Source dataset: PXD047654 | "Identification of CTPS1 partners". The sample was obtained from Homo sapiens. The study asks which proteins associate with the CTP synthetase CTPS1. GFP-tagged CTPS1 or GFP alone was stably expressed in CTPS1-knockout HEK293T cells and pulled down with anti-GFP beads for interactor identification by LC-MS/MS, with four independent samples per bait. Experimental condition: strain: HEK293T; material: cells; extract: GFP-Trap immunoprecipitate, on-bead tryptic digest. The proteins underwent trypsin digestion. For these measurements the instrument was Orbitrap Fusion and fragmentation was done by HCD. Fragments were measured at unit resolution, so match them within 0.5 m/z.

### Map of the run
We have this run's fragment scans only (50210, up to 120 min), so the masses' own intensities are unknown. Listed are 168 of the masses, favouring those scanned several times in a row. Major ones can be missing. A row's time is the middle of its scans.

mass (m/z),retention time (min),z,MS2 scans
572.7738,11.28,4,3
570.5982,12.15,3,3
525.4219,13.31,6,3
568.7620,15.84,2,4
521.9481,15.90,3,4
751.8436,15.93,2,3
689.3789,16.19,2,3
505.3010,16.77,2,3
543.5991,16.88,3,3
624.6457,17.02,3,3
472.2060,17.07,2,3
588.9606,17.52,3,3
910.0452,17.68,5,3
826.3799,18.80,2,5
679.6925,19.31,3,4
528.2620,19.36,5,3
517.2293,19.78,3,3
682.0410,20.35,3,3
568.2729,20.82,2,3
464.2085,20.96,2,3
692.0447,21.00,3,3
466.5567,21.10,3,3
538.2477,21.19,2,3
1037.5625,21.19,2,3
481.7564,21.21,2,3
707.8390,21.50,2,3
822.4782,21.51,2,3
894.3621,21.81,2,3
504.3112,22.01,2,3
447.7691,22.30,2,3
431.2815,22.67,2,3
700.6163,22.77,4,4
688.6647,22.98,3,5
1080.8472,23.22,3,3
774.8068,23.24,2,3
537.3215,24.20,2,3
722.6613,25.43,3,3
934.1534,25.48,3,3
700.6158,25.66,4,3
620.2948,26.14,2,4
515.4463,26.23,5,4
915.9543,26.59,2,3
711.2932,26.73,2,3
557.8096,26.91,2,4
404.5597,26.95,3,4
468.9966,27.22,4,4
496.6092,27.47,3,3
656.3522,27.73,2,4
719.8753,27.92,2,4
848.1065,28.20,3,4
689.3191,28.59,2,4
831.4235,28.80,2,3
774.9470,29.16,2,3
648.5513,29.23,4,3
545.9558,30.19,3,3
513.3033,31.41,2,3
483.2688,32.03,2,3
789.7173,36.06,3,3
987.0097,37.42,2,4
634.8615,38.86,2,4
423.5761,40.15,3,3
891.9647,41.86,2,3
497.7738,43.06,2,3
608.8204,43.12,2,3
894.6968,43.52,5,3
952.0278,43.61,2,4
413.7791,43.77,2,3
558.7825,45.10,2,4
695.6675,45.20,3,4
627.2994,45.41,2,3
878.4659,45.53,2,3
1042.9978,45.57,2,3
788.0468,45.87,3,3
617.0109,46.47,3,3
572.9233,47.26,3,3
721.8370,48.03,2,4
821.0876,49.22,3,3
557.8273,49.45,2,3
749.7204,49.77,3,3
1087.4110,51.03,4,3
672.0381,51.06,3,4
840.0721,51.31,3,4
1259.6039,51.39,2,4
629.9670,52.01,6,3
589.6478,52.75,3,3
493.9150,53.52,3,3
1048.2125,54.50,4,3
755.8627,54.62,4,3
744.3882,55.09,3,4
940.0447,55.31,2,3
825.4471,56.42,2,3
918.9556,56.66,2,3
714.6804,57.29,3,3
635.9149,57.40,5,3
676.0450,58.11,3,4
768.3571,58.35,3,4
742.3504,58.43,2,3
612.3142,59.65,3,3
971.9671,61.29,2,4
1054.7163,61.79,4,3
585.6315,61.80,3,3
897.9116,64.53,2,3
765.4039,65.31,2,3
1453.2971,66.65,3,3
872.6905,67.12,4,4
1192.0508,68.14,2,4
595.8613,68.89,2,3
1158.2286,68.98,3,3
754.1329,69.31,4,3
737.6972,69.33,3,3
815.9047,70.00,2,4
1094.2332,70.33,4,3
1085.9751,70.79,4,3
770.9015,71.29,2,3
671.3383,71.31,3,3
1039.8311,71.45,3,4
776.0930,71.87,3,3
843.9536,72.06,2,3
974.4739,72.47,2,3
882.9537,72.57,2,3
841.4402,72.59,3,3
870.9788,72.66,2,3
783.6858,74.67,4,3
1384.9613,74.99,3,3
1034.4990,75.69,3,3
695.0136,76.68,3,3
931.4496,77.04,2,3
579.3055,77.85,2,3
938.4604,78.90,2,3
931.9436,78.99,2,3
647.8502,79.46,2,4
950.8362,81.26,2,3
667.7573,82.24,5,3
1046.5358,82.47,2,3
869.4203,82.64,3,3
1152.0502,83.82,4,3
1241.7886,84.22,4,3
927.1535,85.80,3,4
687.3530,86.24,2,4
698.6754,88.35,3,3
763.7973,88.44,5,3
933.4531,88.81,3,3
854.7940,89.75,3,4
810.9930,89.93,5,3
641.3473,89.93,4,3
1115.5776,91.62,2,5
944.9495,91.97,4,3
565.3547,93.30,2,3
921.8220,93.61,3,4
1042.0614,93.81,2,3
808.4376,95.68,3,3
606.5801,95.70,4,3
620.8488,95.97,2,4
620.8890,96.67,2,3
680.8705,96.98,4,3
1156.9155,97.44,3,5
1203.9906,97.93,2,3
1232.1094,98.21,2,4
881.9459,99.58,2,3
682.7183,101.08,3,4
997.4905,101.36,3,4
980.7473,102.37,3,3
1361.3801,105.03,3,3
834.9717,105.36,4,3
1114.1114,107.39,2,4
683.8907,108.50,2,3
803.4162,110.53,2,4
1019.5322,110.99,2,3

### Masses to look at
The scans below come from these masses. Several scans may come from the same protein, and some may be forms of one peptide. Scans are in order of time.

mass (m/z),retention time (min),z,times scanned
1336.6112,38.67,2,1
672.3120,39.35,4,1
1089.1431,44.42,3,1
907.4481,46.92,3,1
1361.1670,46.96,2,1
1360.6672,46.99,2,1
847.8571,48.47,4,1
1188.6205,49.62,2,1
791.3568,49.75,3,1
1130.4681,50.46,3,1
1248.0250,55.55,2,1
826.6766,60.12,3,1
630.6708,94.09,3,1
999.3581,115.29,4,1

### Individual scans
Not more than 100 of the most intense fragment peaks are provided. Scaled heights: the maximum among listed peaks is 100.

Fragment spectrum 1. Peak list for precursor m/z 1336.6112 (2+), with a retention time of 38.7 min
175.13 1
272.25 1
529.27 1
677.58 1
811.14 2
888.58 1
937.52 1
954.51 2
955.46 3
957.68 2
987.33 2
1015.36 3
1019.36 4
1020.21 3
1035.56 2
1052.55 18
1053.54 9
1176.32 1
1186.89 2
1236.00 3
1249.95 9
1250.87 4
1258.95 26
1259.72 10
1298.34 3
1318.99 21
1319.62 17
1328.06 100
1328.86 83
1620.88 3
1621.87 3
Best hit: SGRGGNFGFGDSRGGGGNFGPGPGSNFR
Estimated probability: 90%
Alternatives: none close
Source protein: Heterogeneous nuclear ribonucleoproteins A2/B1 (HNRNPA2B1, P22626)
Fragment ions: precursor-H2O 2+ 1328.06 | b11 1052.55 | b27 2+ 1249.95 | b11 M+1 1053.54 | y17 2+ 811.14 | b6 529.27 | y9 888.58 | y1 175.13 | b10 937.52

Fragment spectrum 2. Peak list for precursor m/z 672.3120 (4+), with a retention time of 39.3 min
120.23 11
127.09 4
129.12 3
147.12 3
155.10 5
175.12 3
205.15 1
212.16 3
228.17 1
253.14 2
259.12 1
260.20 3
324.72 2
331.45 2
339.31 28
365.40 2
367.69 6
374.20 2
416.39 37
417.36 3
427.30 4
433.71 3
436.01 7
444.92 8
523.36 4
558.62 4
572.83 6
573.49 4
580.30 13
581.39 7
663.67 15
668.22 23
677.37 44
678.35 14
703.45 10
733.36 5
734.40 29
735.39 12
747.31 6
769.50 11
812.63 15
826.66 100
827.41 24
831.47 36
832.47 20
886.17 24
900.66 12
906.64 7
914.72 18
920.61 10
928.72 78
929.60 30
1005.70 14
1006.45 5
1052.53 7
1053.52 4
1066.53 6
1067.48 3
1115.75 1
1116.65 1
Best hit: unassigned

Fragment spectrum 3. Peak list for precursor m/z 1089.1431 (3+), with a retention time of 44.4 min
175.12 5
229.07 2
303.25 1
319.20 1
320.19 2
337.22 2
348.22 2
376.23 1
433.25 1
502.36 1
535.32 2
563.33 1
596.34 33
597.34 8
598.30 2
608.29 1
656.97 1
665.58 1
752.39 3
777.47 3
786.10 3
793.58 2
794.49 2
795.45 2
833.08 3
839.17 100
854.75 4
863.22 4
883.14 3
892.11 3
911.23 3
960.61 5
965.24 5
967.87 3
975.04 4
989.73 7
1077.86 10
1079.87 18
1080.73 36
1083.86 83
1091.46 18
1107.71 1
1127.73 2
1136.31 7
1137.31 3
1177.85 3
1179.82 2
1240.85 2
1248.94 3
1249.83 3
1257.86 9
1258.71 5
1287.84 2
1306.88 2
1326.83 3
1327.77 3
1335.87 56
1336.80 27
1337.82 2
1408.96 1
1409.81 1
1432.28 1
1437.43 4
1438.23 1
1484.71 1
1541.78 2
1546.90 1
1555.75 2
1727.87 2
Best hit: GGNFGFGDSRGGGGNFGPGPGSNFRGGSDGYGSGR
Estimated probability: 99%
Alternatives: none close
Source protein: Heterogeneous nuclear ribonucleoproteins A2/B1 (HNRNPA2B1, P22626)
Fragment ions: b9 or y27 3+ 839.17 | b29 2+ 1335.87 | y6 596.34 | b12-H2O 1091.46 | y27 2+ 1257.86 | y6 M+1 597.34 | y25 2+ 1136.31 | y20 2+ 965.24 | y1 175.12 | y18 2+ 863.22 | b8 752.39 | b25 2+ 1177.85 | b29-H2O 2+ 1326.83 | y16 2+ 786.10 | b3 229.07

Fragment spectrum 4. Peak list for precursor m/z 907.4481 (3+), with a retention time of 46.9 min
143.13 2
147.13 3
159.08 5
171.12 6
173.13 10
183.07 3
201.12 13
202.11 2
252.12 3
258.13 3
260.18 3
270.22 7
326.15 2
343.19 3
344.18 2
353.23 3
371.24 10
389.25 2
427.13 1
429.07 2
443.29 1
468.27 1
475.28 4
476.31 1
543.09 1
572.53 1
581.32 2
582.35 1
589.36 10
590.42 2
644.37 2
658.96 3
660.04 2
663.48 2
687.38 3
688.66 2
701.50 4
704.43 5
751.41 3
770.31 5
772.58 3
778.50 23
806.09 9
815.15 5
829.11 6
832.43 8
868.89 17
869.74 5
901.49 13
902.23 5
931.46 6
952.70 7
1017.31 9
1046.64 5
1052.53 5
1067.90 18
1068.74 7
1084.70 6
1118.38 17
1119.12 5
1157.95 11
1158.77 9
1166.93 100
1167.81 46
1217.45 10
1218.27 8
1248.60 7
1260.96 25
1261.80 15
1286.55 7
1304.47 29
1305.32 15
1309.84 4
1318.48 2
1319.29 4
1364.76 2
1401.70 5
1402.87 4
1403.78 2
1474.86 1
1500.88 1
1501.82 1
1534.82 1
Best hit: ISSTPTTETIRGIDSDDVQDNSQLK
Estimated probability: 99%
Alternatives: none close
Source protein: ATPase family AAA domain-containing protein 5 (ATAD5, Q96QE3)
Fragment ions: y21 2+ or b22 2+ 1166.93 | y24 2+ 1304.47 | y23 2+ 1260.96 | y21 3+ 778.50 | y19 2+ 1067.90 | y20 2+ 1118.38 | b2 201.12 | b4-H2O or y3-NH3 371.24 | a2 173.13 | y22 2+ 1217.45 | y5 589.36 | y18 2+ 1017.31 | y22-H2O 3+ or y22-NH3 3+ 806.09 | y7 832.43 | b3-H2O 270.22 | y11 1248.60 | y17 2+ 952.70 | b16-H2O 2+ 829.11 | y8 931.46 | y16 2+ 902.23 | y9 1046.64 | y6 704.43 | y4 475.28 | b2-H2O 183.07 | y1 147.13 | y6-NH3 687.38 | y5 M+1 590.42 | b4 389.25 | y4 M+1 476.31

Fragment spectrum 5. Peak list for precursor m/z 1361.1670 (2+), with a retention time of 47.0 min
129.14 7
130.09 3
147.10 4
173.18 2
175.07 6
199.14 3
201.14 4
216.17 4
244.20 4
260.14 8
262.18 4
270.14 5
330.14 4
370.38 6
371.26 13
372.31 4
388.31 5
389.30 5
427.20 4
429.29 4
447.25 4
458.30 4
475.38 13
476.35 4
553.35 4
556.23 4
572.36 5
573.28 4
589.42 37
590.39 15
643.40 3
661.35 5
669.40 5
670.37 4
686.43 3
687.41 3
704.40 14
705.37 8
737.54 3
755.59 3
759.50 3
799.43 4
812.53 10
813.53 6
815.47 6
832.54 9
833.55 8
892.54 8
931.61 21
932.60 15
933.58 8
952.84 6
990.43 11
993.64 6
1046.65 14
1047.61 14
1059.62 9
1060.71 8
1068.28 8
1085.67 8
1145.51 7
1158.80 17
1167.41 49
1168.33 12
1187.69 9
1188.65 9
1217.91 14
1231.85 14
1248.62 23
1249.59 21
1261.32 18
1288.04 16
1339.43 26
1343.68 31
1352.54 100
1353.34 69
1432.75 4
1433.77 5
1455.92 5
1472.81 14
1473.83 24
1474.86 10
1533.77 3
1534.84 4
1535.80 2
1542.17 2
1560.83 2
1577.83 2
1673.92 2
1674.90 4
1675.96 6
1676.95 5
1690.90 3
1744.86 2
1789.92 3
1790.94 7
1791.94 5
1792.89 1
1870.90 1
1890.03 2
Against scan 4, the neutral mass is about 1.00 Da heavier. The peaks in common include that scan's b2, b4, y1, y4, y19 2+, y22 2+ and y23 2+.
Best hit: ISSTPTTETIRGIDSDDVQDN[+0.9840]SQLK
Estimated probability: 60%
Alternatives: ISSTPTTETIRGIDSDDVQ[+0.9840]DNSQLK [20%]; ISSTPTTETIRGIDSDDVQDNSQLK with an M+1 precursor [10%]
Either deamidation, or the instrument picked a heavier isotope.
Source protein: ATPase family AAA domain-containing protein 5 (ATAD5, Q96QE3)
Fragment ions (first sequence): precursor-H2O 2+ 1352.54 | y21 2+ 1167.41 | y11 1249.59 | y23 2+ 1261.32 | y5 590.39 | y9 1047.61 | y22 2+ 1217.91 | b23 2+ 1231.85 | b14 1472.81 | b4-H2O or y3-NH3 371.26 | y4 475.38 | b11 1187.69 | a3 or y2 260.14 | y6 705.37 | y19 2+ 1068.28 | y1-H2O 129.14 | y10-NH3 1145.51 | y7-H2O 815.47 | y3-H2O 370.38 | y3 388.31 | b3-H2O 270.14 | y5-H2O 572.36 | b4 389.30 | b14-NH3 1455.92 | y4 M+1 476.35 | y14 1534.84 | b8-H2O 799.43 | b16 1674.90 | b2 201.14 | y1 147.10 | y15 1690.90 | b17 1789.92 | y14 M+1 1535.80 | a2 173.18 | y15-NH3 1673.92 | b18-H2O 1870.90

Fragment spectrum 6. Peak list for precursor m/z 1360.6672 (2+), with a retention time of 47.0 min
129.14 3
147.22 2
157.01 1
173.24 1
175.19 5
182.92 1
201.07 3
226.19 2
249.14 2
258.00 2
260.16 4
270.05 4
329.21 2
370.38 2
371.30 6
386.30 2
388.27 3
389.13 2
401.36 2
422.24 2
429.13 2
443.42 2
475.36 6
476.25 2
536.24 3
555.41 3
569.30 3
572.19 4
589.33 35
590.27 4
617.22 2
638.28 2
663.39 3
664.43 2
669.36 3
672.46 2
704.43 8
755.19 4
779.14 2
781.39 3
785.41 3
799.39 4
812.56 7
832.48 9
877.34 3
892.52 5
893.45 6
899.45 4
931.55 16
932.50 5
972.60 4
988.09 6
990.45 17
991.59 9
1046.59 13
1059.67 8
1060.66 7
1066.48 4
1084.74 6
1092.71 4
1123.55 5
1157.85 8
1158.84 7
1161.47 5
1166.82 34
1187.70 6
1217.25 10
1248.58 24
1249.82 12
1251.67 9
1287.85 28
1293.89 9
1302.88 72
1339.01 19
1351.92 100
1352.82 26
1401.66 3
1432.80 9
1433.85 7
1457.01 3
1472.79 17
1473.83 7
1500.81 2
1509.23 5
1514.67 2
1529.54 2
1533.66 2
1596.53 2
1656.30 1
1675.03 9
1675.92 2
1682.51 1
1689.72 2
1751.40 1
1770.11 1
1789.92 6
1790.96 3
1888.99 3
Same neutral mass as scan 4, at another charge and at about the same time. Recurring here: scan 4's y4, y5, y6, y7, y8, y9, y11 and y22 2+.
Best hit: ISSTPTTETIRGIDSDDVQDNSQLK
Estimated probability: 99%
Alternatives: none close
Source protein: ATPase family AAA domain-containing protein 5 (ATAD5, Q96QE3)
Fragment ions: precursor-H2O 2+ 1351.92 | y5 589.33 | y21 2+ 1166.82 | b24 2+ 1287.85 | y11 1248.58 | b14 1472.79 | y8 931.55 | y9 1046.59 | y22 2+ 1217.25 | y23-H2O 2+ 1251.67 | y7 832.48 | b16 1675.03 | y21-H2O 2+ 1157.85 | y6 704.43 | b14 M+1 1473.83 | b11 1187.70 | y4 475.36 | b17 1789.92 | y10 1161.47 | y8 M+1 932.50 | b8-H2O 799.39 | y5 M+1 590.27 | y3 388.27 | b18 1888.99 | y1-H2O 129.14 | b17 M+1 1790.96 | b2 201.07 | b6-H2O 569.30 | b16 M+1 1675.92 | y3-H2O 370.38 | y1 147.22 | y14 1533.66 | y4 M+1 476.25 | a2 173.24

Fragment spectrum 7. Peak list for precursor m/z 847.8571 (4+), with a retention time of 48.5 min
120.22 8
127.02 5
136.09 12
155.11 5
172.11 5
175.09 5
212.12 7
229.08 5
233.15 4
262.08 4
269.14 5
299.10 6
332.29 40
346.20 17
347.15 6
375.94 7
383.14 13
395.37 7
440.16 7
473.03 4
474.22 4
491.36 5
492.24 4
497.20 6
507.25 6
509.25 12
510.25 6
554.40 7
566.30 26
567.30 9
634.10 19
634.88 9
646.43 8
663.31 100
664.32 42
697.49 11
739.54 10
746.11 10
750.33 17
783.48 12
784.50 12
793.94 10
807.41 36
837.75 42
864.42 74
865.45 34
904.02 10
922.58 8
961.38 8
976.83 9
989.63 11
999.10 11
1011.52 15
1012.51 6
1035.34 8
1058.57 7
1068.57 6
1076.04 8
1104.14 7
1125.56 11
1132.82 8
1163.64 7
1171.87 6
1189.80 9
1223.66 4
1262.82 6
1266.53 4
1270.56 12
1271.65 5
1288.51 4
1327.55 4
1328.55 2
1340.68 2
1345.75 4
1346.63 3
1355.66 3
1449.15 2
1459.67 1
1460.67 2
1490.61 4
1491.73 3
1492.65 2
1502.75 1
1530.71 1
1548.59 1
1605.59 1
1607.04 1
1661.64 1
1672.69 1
Best hit: GGSDGYGSGRGFGDGYNGYGGGPGGGNFGGSPGYGGGR
Estimated probability: 90%
Alternatives: none close
Source protein: Heterogeneous nuclear ribonucleoproteins A2/B1 (HNRNPA2B1, P22626)
Fragment ions: y7 663.31 | y10 864.42 | y7 M+1 664.32 | y7 2+ 332.29 | y9 807.41 | y10 M+1 865.45 | y6 566.30 | y4 346.20 | y8 750.33 | y11 1011.52 | imm. Y 136.09 | y5 509.25 | b14 1270.56 | b22-H2O 2+ 989.63 | y12 1125.56 | y16 2+ 697.49 | b16 2+ 746.11 | b19-H2O 2+ 904.02 | b17-H2O 2+ 793.94 | b27 2+ 1189.80 | y6 M+1 567.30 | b26 2+ 1132.82 | imm. F 120.22 | b25 2+ 1104.14 | y8 2+ 375.94 | b4-H2O 299.10 | y11 M+1 1012.51 | y1 175.09 | b14 M+1 1271.65 | y30-H2O 2+ 1345.75 | b16 1490.61 | b15 1327.55 | b16 M+1 1491.73 | b15 M+1 1328.55 | b18 1661.64

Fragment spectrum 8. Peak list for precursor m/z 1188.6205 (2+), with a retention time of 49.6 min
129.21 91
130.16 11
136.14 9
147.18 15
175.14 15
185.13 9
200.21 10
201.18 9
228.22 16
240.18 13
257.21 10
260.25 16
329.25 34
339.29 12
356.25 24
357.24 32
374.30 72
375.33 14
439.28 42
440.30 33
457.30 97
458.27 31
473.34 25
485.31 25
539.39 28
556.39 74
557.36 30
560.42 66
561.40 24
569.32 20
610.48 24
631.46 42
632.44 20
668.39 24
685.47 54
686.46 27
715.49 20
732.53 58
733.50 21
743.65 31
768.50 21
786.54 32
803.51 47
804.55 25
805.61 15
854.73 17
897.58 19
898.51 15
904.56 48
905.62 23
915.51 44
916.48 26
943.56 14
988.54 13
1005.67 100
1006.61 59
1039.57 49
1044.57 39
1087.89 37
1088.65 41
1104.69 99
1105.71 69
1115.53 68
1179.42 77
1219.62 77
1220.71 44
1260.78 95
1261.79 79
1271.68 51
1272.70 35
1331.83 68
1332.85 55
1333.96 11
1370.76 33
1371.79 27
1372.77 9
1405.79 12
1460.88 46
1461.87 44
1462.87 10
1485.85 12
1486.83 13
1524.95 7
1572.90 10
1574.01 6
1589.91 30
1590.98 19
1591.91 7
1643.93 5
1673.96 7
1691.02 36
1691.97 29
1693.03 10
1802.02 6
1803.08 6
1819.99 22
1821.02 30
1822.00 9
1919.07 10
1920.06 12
Best hit: AEKQVETEEAGVVTTATASVNLK with an M+1 precursor
Estimated probability: 99%
Alternatives: none close
Source protein: PC4 and SFRS1-interacting protein (PSIP1, O75475)
Fragment ions: y10 1005.67 | y11 1104.69 | b4 457.30 | y13 1260.78 | y1-H2O 129.21 | y13 M+1 1261.79 | precursor-H2O 2+ 1179.42 | b5 556.39 | y3 374.30 | y11 M+1 1105.71 | y14 1331.83 | b10 1115.53 | y5 560.42 | y10 M+1 1006.61 | y7 732.53 | y14 M+1 1332.85 | b6 685.47 | b12 1271.68 | y9 904.56 | y8 803.51 | y15 1460.88 | b8 915.51 | y15 M+1 1461.87 | b4-H2O 439.28 | y6 631.46 | b9 1044.57 | y17 1691.02 | b12 M+1 1272.70 | b3 329.25 | b13 1370.76 | b7 786.54 | b4 M+1 458.27 | b5 M+1 557.36 | y18 M+1 1821.02 | y16 1589.91 | y17 M+1 1691.97 | b5-NH3 539.39 | b13 M+1 1371.79 | b6 M+1 686.46 | b8 M+1 916.48 | y8 M+1 804.55 | y4 473.34 | y3-H2O 356.25 | y5 M+1 561.40 | b6-NH3 668.39 | y9 M+1 905.62 | y18 1819.99 | b7-H2O 768.50 | y7 M+1 733.50 | y7-NH3 715.49 | y6 M+1 632.44 | y16 M+1 1590.98 | b8-H2O 897.58 | y2 260.25 | y1 147.18 | y3 M+1 375.33 | y10-NH3 988.54 | y19 M+1 1920.06 | y19 1919.07 | b15 or y16-NH3 1572.90 | b2 201.18 | y17-NH3 1673.96 | y18-H2O 1802.02 | y18-H2O M+1 1803.08 | b16 1643.93

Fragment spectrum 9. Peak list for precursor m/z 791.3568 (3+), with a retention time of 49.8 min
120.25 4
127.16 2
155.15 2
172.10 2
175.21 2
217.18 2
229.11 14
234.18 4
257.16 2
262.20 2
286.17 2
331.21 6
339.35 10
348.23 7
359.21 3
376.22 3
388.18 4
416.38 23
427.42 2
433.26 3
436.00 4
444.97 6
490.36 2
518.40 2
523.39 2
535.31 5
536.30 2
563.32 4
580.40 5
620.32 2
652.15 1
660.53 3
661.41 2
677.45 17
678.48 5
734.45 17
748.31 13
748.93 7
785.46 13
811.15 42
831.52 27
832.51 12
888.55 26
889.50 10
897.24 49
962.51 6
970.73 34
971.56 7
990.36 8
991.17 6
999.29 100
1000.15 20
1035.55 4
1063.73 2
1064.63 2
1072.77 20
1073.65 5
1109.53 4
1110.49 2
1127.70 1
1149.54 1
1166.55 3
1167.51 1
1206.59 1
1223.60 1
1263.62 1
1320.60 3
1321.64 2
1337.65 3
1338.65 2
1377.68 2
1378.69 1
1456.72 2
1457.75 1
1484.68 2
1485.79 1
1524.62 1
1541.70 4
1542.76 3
Relative to scan 1, this peptide measures about 300.16 Da lighter. Recurring here: scan 1's y1, y9 and y17 2+. Moved by the same mass: that scan's b6 to 229.11 (b3 here).
Best hit: GGNFGFGDSRGGGGNFGPGPGSNFR
Estimated probability: 99%
Alternatives: none close
Source protein: Heterogeneous nuclear ribonucleoproteins A2/B1 (HNRNPA2B1, P22626)
Fragment ions: y21 2+ 999.29 | y19 2+ or b20 2+ 897.24 | y17 2+ 811.15 | y20 2+ 970.73 | y8 831.52 | y9 888.55 | y8 2+ 416.38 | y22 2+ 1072.77 | y6 677.45 | y7 734.45 | b3 229.11 | precursor-H2O 3+ 785.46 | y8 M+1 832.51 | y9 M+1 889.50 | y6 2+ 339.35 | y21-H2O 2+ or y21-NH3 2+ 990.36 | a4 348.23 | y9 2+ 444.97 | y6 M+1 678.48 | imm. F 120.25 | b17 1541.70 | b12 1109.53 | b13 1166.55 | b15 1337.65 | b4 376.22 | b17 M+1 1542.76 | b4-NH3 359.21 | b5 433.26 | y1 175.21 | y10 2+ 518.40 | y4 523.39 | y22-H2O 2+ 1063.73 | b12 M+1 1110.49 | b15 M+1 1338.65 | y4 2+ 262.20 | b16 1484.68 | y15 1377.68 | b14 1223.60 | b13 M+1 1167.51 | y15 M+1 1378.69 | b16 M+1 1485.79

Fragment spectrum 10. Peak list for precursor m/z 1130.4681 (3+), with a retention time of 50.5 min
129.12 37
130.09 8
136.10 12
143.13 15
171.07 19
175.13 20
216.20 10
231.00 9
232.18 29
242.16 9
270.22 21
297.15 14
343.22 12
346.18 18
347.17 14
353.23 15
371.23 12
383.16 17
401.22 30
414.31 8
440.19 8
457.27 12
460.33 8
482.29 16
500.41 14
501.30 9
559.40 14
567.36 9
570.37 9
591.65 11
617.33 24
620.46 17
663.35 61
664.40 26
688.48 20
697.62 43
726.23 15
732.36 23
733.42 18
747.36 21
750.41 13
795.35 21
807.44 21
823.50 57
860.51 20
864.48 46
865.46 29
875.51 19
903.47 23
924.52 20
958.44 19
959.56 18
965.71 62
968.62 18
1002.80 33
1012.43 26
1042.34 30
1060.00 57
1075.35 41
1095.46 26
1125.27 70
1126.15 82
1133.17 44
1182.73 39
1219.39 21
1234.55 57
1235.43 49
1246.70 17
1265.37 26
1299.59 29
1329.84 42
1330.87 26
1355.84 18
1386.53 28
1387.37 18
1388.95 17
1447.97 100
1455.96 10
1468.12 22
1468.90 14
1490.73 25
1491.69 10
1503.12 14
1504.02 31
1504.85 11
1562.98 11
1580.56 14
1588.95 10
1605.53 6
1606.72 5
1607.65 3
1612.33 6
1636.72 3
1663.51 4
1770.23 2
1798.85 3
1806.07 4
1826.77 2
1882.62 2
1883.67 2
Best hit: GGSDGYGSGRGFGDGYN[+0.9840]GYGGGPGGGNFGGSPGYGGGR
Estimated probability: 35%
Alternatives: none close
Source protein: Heterogeneous nuclear ribonucleoproteins A2/B1 (HNRNPA2B1, P22626), if the peptide is right
Fragment ions: y7 663.35 | y10 or y20 2+ 864.48 | b26 2+ 1133.17 | y16 2+ 697.62 | y13 1182.73 | y2 232.18 | a15 1299.59 | b25-H2O 2+ 1095.46 | b16 or y18-NH3 1490.73 | y8-H2O 732.36 | y9 807.44 | y1 175.13 | y4 346.18 | y14 2+ 620.46 | y8 750.41 | imm. Y 136.10 | b17 1605.53 | b17 M+1 1606.72 | b20 1882.62 | b20 M+1 1883.67

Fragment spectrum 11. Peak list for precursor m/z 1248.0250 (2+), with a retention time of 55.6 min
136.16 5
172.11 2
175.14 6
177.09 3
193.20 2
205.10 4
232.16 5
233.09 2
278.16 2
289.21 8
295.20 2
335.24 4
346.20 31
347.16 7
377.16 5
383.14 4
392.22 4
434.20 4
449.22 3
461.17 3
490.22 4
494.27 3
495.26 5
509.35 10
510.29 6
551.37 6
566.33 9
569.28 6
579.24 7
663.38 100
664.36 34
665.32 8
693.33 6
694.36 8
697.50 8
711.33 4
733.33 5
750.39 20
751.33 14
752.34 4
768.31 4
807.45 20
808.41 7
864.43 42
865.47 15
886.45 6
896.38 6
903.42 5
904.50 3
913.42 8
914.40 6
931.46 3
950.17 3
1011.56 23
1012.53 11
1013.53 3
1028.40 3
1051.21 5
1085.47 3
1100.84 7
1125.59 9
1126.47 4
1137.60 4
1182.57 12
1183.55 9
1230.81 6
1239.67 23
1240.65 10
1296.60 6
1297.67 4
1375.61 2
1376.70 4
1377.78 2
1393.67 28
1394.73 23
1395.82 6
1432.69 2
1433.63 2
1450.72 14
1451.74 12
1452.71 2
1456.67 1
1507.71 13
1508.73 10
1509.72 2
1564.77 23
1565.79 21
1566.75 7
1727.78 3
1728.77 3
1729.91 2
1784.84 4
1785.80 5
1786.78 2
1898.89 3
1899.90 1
Compared with scan 7, this peptide measures about 893.36 Da lighter. The peaks in common include scan 7's y6, y7, y8, y9, y10, y11, y12 and y16 2+. Shifted by that mass: scan 7's b14 to 377.16 (b4 here), b15 to 434.20 (b5 here), b18 to 768.31 (b8 here).
Best hit: GFGDGYNGYGGGPGGGNFGGSPGYGGGR
Estimated probability: 99%
Alternatives: none close
Source protein: Heterogeneous nuclear ribonucleoproteins A2/B1 (HNRNPA2B1, P22626)
Fragment ions: y7 663.38 | y10 864.43 | y7 M+1 664.36 | y4 346.20 | y16 1393.67 | y11 1011.56 | y16 M+1 1394.73 | y19 1564.77 | y19 M+1 1565.79 | y9 807.45 | y8 750.39 | y10 M+1 865.47 | y17 1450.72 | y18 1507.71 | y13 1182.57 | y17 M+1 1451.74 | y11 M+1 1012.53 | y5 509.35 | y18 M+1 1508.73 | y6 566.33 | y12 1125.59 | y13 M+1 1183.55 | y3 289.21 | b9-H2O 913.42 | b7-NH3 694.36 | y16 2+ 697.50 | y9 M+1 808.41 | b6-H2O 579.24 | a6 569.28 | y1 175.14 | b7-H2O 693.33 | y8-NH3 733.33 | y21 M+1 1785.80 | b4 377.16 | imm. Y 136.16 | a9 903.42 | y2 232.16 | y21 1784.84 | y12 M+1 1126.47 | b5 434.20 | b7 711.33 | b2 205.10 | y16-NH3 1376.70 | b8 768.31 | a2 177.09 | b9 931.46 | b20-NH3 1728.77 | b12-NH3 1085.47 | y22 2+ 950.17 | b11-NH3 1028.40 | y22 1898.89 | y16-NH3 M+1 1377.78 | y17-H2O 1432.69 | y16-H2O 1375.61 | b20-NH3 M+1 1729.91 | y22 M+1 1899.90 | a17 1456.67

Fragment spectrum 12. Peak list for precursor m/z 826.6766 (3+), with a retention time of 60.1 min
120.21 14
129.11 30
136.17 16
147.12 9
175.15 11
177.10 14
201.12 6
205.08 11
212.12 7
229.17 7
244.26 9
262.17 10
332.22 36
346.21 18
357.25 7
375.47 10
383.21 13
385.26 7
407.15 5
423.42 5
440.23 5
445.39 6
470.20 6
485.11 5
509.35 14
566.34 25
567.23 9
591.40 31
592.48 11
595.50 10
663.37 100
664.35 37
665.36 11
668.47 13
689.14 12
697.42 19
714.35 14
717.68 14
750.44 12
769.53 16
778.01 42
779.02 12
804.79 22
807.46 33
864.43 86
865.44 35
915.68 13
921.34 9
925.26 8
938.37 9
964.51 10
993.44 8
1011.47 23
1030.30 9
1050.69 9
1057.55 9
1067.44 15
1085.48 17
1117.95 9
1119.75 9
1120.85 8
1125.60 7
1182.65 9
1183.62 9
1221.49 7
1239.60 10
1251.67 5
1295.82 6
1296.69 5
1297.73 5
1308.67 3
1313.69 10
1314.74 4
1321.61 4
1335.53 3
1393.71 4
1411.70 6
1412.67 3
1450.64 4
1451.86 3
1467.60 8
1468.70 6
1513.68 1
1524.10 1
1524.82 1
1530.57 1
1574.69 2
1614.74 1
Compared with scan 11, the neutral mass is about 17.03 Da lighter. Shared peaks include scan 11's y8, y9, y10, y11, y12, y13, y16 and y16 2+.
Best hit: GFGDGYN[-17.0265]GYGGGPGGGNFGGSPGYGGGR
Estimated probability: 60%
Alternatives: none close
Source protein: Heterogeneous nuclear ribonucleoproteins A2/B1 (HNRNPA2B1, P22626), if the peptide is right
Fragment ions: y7 663.37 | y10 864.43 | y7 M+1 664.35 | y7 2+ 332.22 | y10 M+1 865.44 | y9 807.46 | y6 566.34 | y11 1011.47 | y16 2+ 697.42 | y4 346.21 | b12 1085.48 | imm. Y 136.17 | y5 509.35 | imm. F 120.21 | a2 177.10 | b16-H2O 2+ 668.47 | y8 750.44 | y1 175.15 | b2 205.08 | b3 262.17 | y14 or b14 1239.60 | y6 M+1 567.23 | b3-H2O 244.26 | y13 1182.65 | b17 1467.60 | y11-H2O 993.44 | b14-H2O 1221.49 | y12 1125.60 | b17 M+1 1468.70 | y16 1393.71 | b16-H2O 1335.53 | b18 1614.74

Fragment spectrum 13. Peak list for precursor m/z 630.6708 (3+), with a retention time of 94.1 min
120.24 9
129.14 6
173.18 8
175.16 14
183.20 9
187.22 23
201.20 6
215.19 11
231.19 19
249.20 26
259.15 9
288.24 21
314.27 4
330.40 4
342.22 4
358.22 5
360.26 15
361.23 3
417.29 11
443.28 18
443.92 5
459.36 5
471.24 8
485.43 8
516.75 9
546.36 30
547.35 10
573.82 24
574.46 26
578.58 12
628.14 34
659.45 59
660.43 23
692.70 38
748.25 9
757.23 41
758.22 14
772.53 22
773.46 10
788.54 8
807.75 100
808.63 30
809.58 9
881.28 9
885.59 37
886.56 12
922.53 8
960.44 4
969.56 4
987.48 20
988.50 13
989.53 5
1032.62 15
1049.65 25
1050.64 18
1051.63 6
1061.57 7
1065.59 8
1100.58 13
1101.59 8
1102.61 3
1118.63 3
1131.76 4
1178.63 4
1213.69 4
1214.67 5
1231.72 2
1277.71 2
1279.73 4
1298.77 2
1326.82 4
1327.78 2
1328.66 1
Best hit: EFTEEVRNLLLEEIR
Estimated probability: 99%
Alternatives: none close
Source protein: ATPase family AAA domain-containing protein 5 (ATAD5, Q96QE3)
Fragment ions: y13 2+ 807.75 | y5 659.45 | y12 2+ 757.23 | y11 2+ 692.70 | y7 885.59 | y10 2+ 628.14 | y4 546.36 | a2 249.20 | y5 M+1 660.43 | y6 772.53 | y2 288.24 | b8-H2O 987.48 | y7 2+ 443.28 | b3-H2O 360.26 | y1 175.16 | b8-H2O M+1 988.50 | b9-H2O 1100.58 | y9 2+ 578.58 | y7 M+1 886.56 | y3 417.29 | y4 M+1 547.35 | y6 M+1 773.46 | imm. F 120.24 | y14 2+ 881.28 | b2-H2O 259.15 | b9-H2O M+1 1101.59 | b10-NH3 1214.67 | b10-H2O 1213.69 | b11-H2O 1326.82 | y5 2+ 330.40 | b3-H2O M+1 361.23 | b9 1118.63 | b10 1231.72

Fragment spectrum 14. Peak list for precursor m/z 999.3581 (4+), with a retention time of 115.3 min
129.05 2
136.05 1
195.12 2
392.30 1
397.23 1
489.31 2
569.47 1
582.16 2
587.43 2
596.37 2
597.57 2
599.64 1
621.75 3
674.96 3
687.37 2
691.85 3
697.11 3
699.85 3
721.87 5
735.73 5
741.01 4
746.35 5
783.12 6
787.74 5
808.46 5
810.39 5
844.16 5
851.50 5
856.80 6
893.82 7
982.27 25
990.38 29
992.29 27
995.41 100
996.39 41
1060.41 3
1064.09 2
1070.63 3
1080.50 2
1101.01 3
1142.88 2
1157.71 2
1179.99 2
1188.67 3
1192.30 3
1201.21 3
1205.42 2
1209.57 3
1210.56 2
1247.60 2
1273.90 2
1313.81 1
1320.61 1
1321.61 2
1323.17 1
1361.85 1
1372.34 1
Best hit: no confident match

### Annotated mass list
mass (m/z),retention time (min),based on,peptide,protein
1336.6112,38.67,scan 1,SGRGGNFGFGDSRGGGGNFGPGPGSNFR,HNRNPA2B1
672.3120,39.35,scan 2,not assigned,-
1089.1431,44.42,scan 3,GGNFGFGDSRGGGGNFGPGPGSNFRGGSDGYGSGR,HNRNPA2B1
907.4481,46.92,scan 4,ISSTPTTETIRGIDSDDVQDNSQLK,ATAD5
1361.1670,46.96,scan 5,ISSTPTTETIRGIDSDDVQDN[+0.9840]SQLK (uncertain),ATAD5
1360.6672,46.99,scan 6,ISSTPTTETIRGIDSDDVQDNSQLK,ATAD5
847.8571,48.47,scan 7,GGSDGYGSGRGFGDGYNGYGGGPGGGNFGGSPGYGGGR,HNRNPA2B1
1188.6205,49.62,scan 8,AEKQVETEEAGVVTTATASVNLK with an M+1 precursor,PSIP1
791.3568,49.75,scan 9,GGNFGFGDSRGGGGNFGPGPGSNFR,HNRNPA2B1
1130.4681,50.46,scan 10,GGSDGYGSGRGFGDGYN[+0.9840]GYGGGPGGGNFGGSPGYGGGR (only a guess),"HNRNPA2B1, if the peptide is right"
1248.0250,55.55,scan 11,GFGDGYNGYGGGPGGGNFGGSPGYGGGR,HNRNPA2B1
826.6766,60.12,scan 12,GFGDGYN[-17.0265]GYGGGPGGGNFGGSPGYGGGR (uncertain),"HNRNPA2B1, if the peptide is right"
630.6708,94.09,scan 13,EFTEEVRNLLLEEIR,ATAD5
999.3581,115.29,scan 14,not assigned,-

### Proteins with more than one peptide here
- Scans 1, 3, 7, 9 and 11: 5 peptides of Heterogeneous nuclear ribonucleoproteins A2/B1 (HNRNPA2B1, P22626). These scans cover residues 201-266 of its 353 residues. Scans 10 and 12 may belong here too.
- Scans 4, 5, 6 and 13: 2 peptides of ATPase family AAA domain-containing protein 5 (ATAD5, Q96QE3). These scans cover residues 600-624 and 938-952 of its 1844 residues.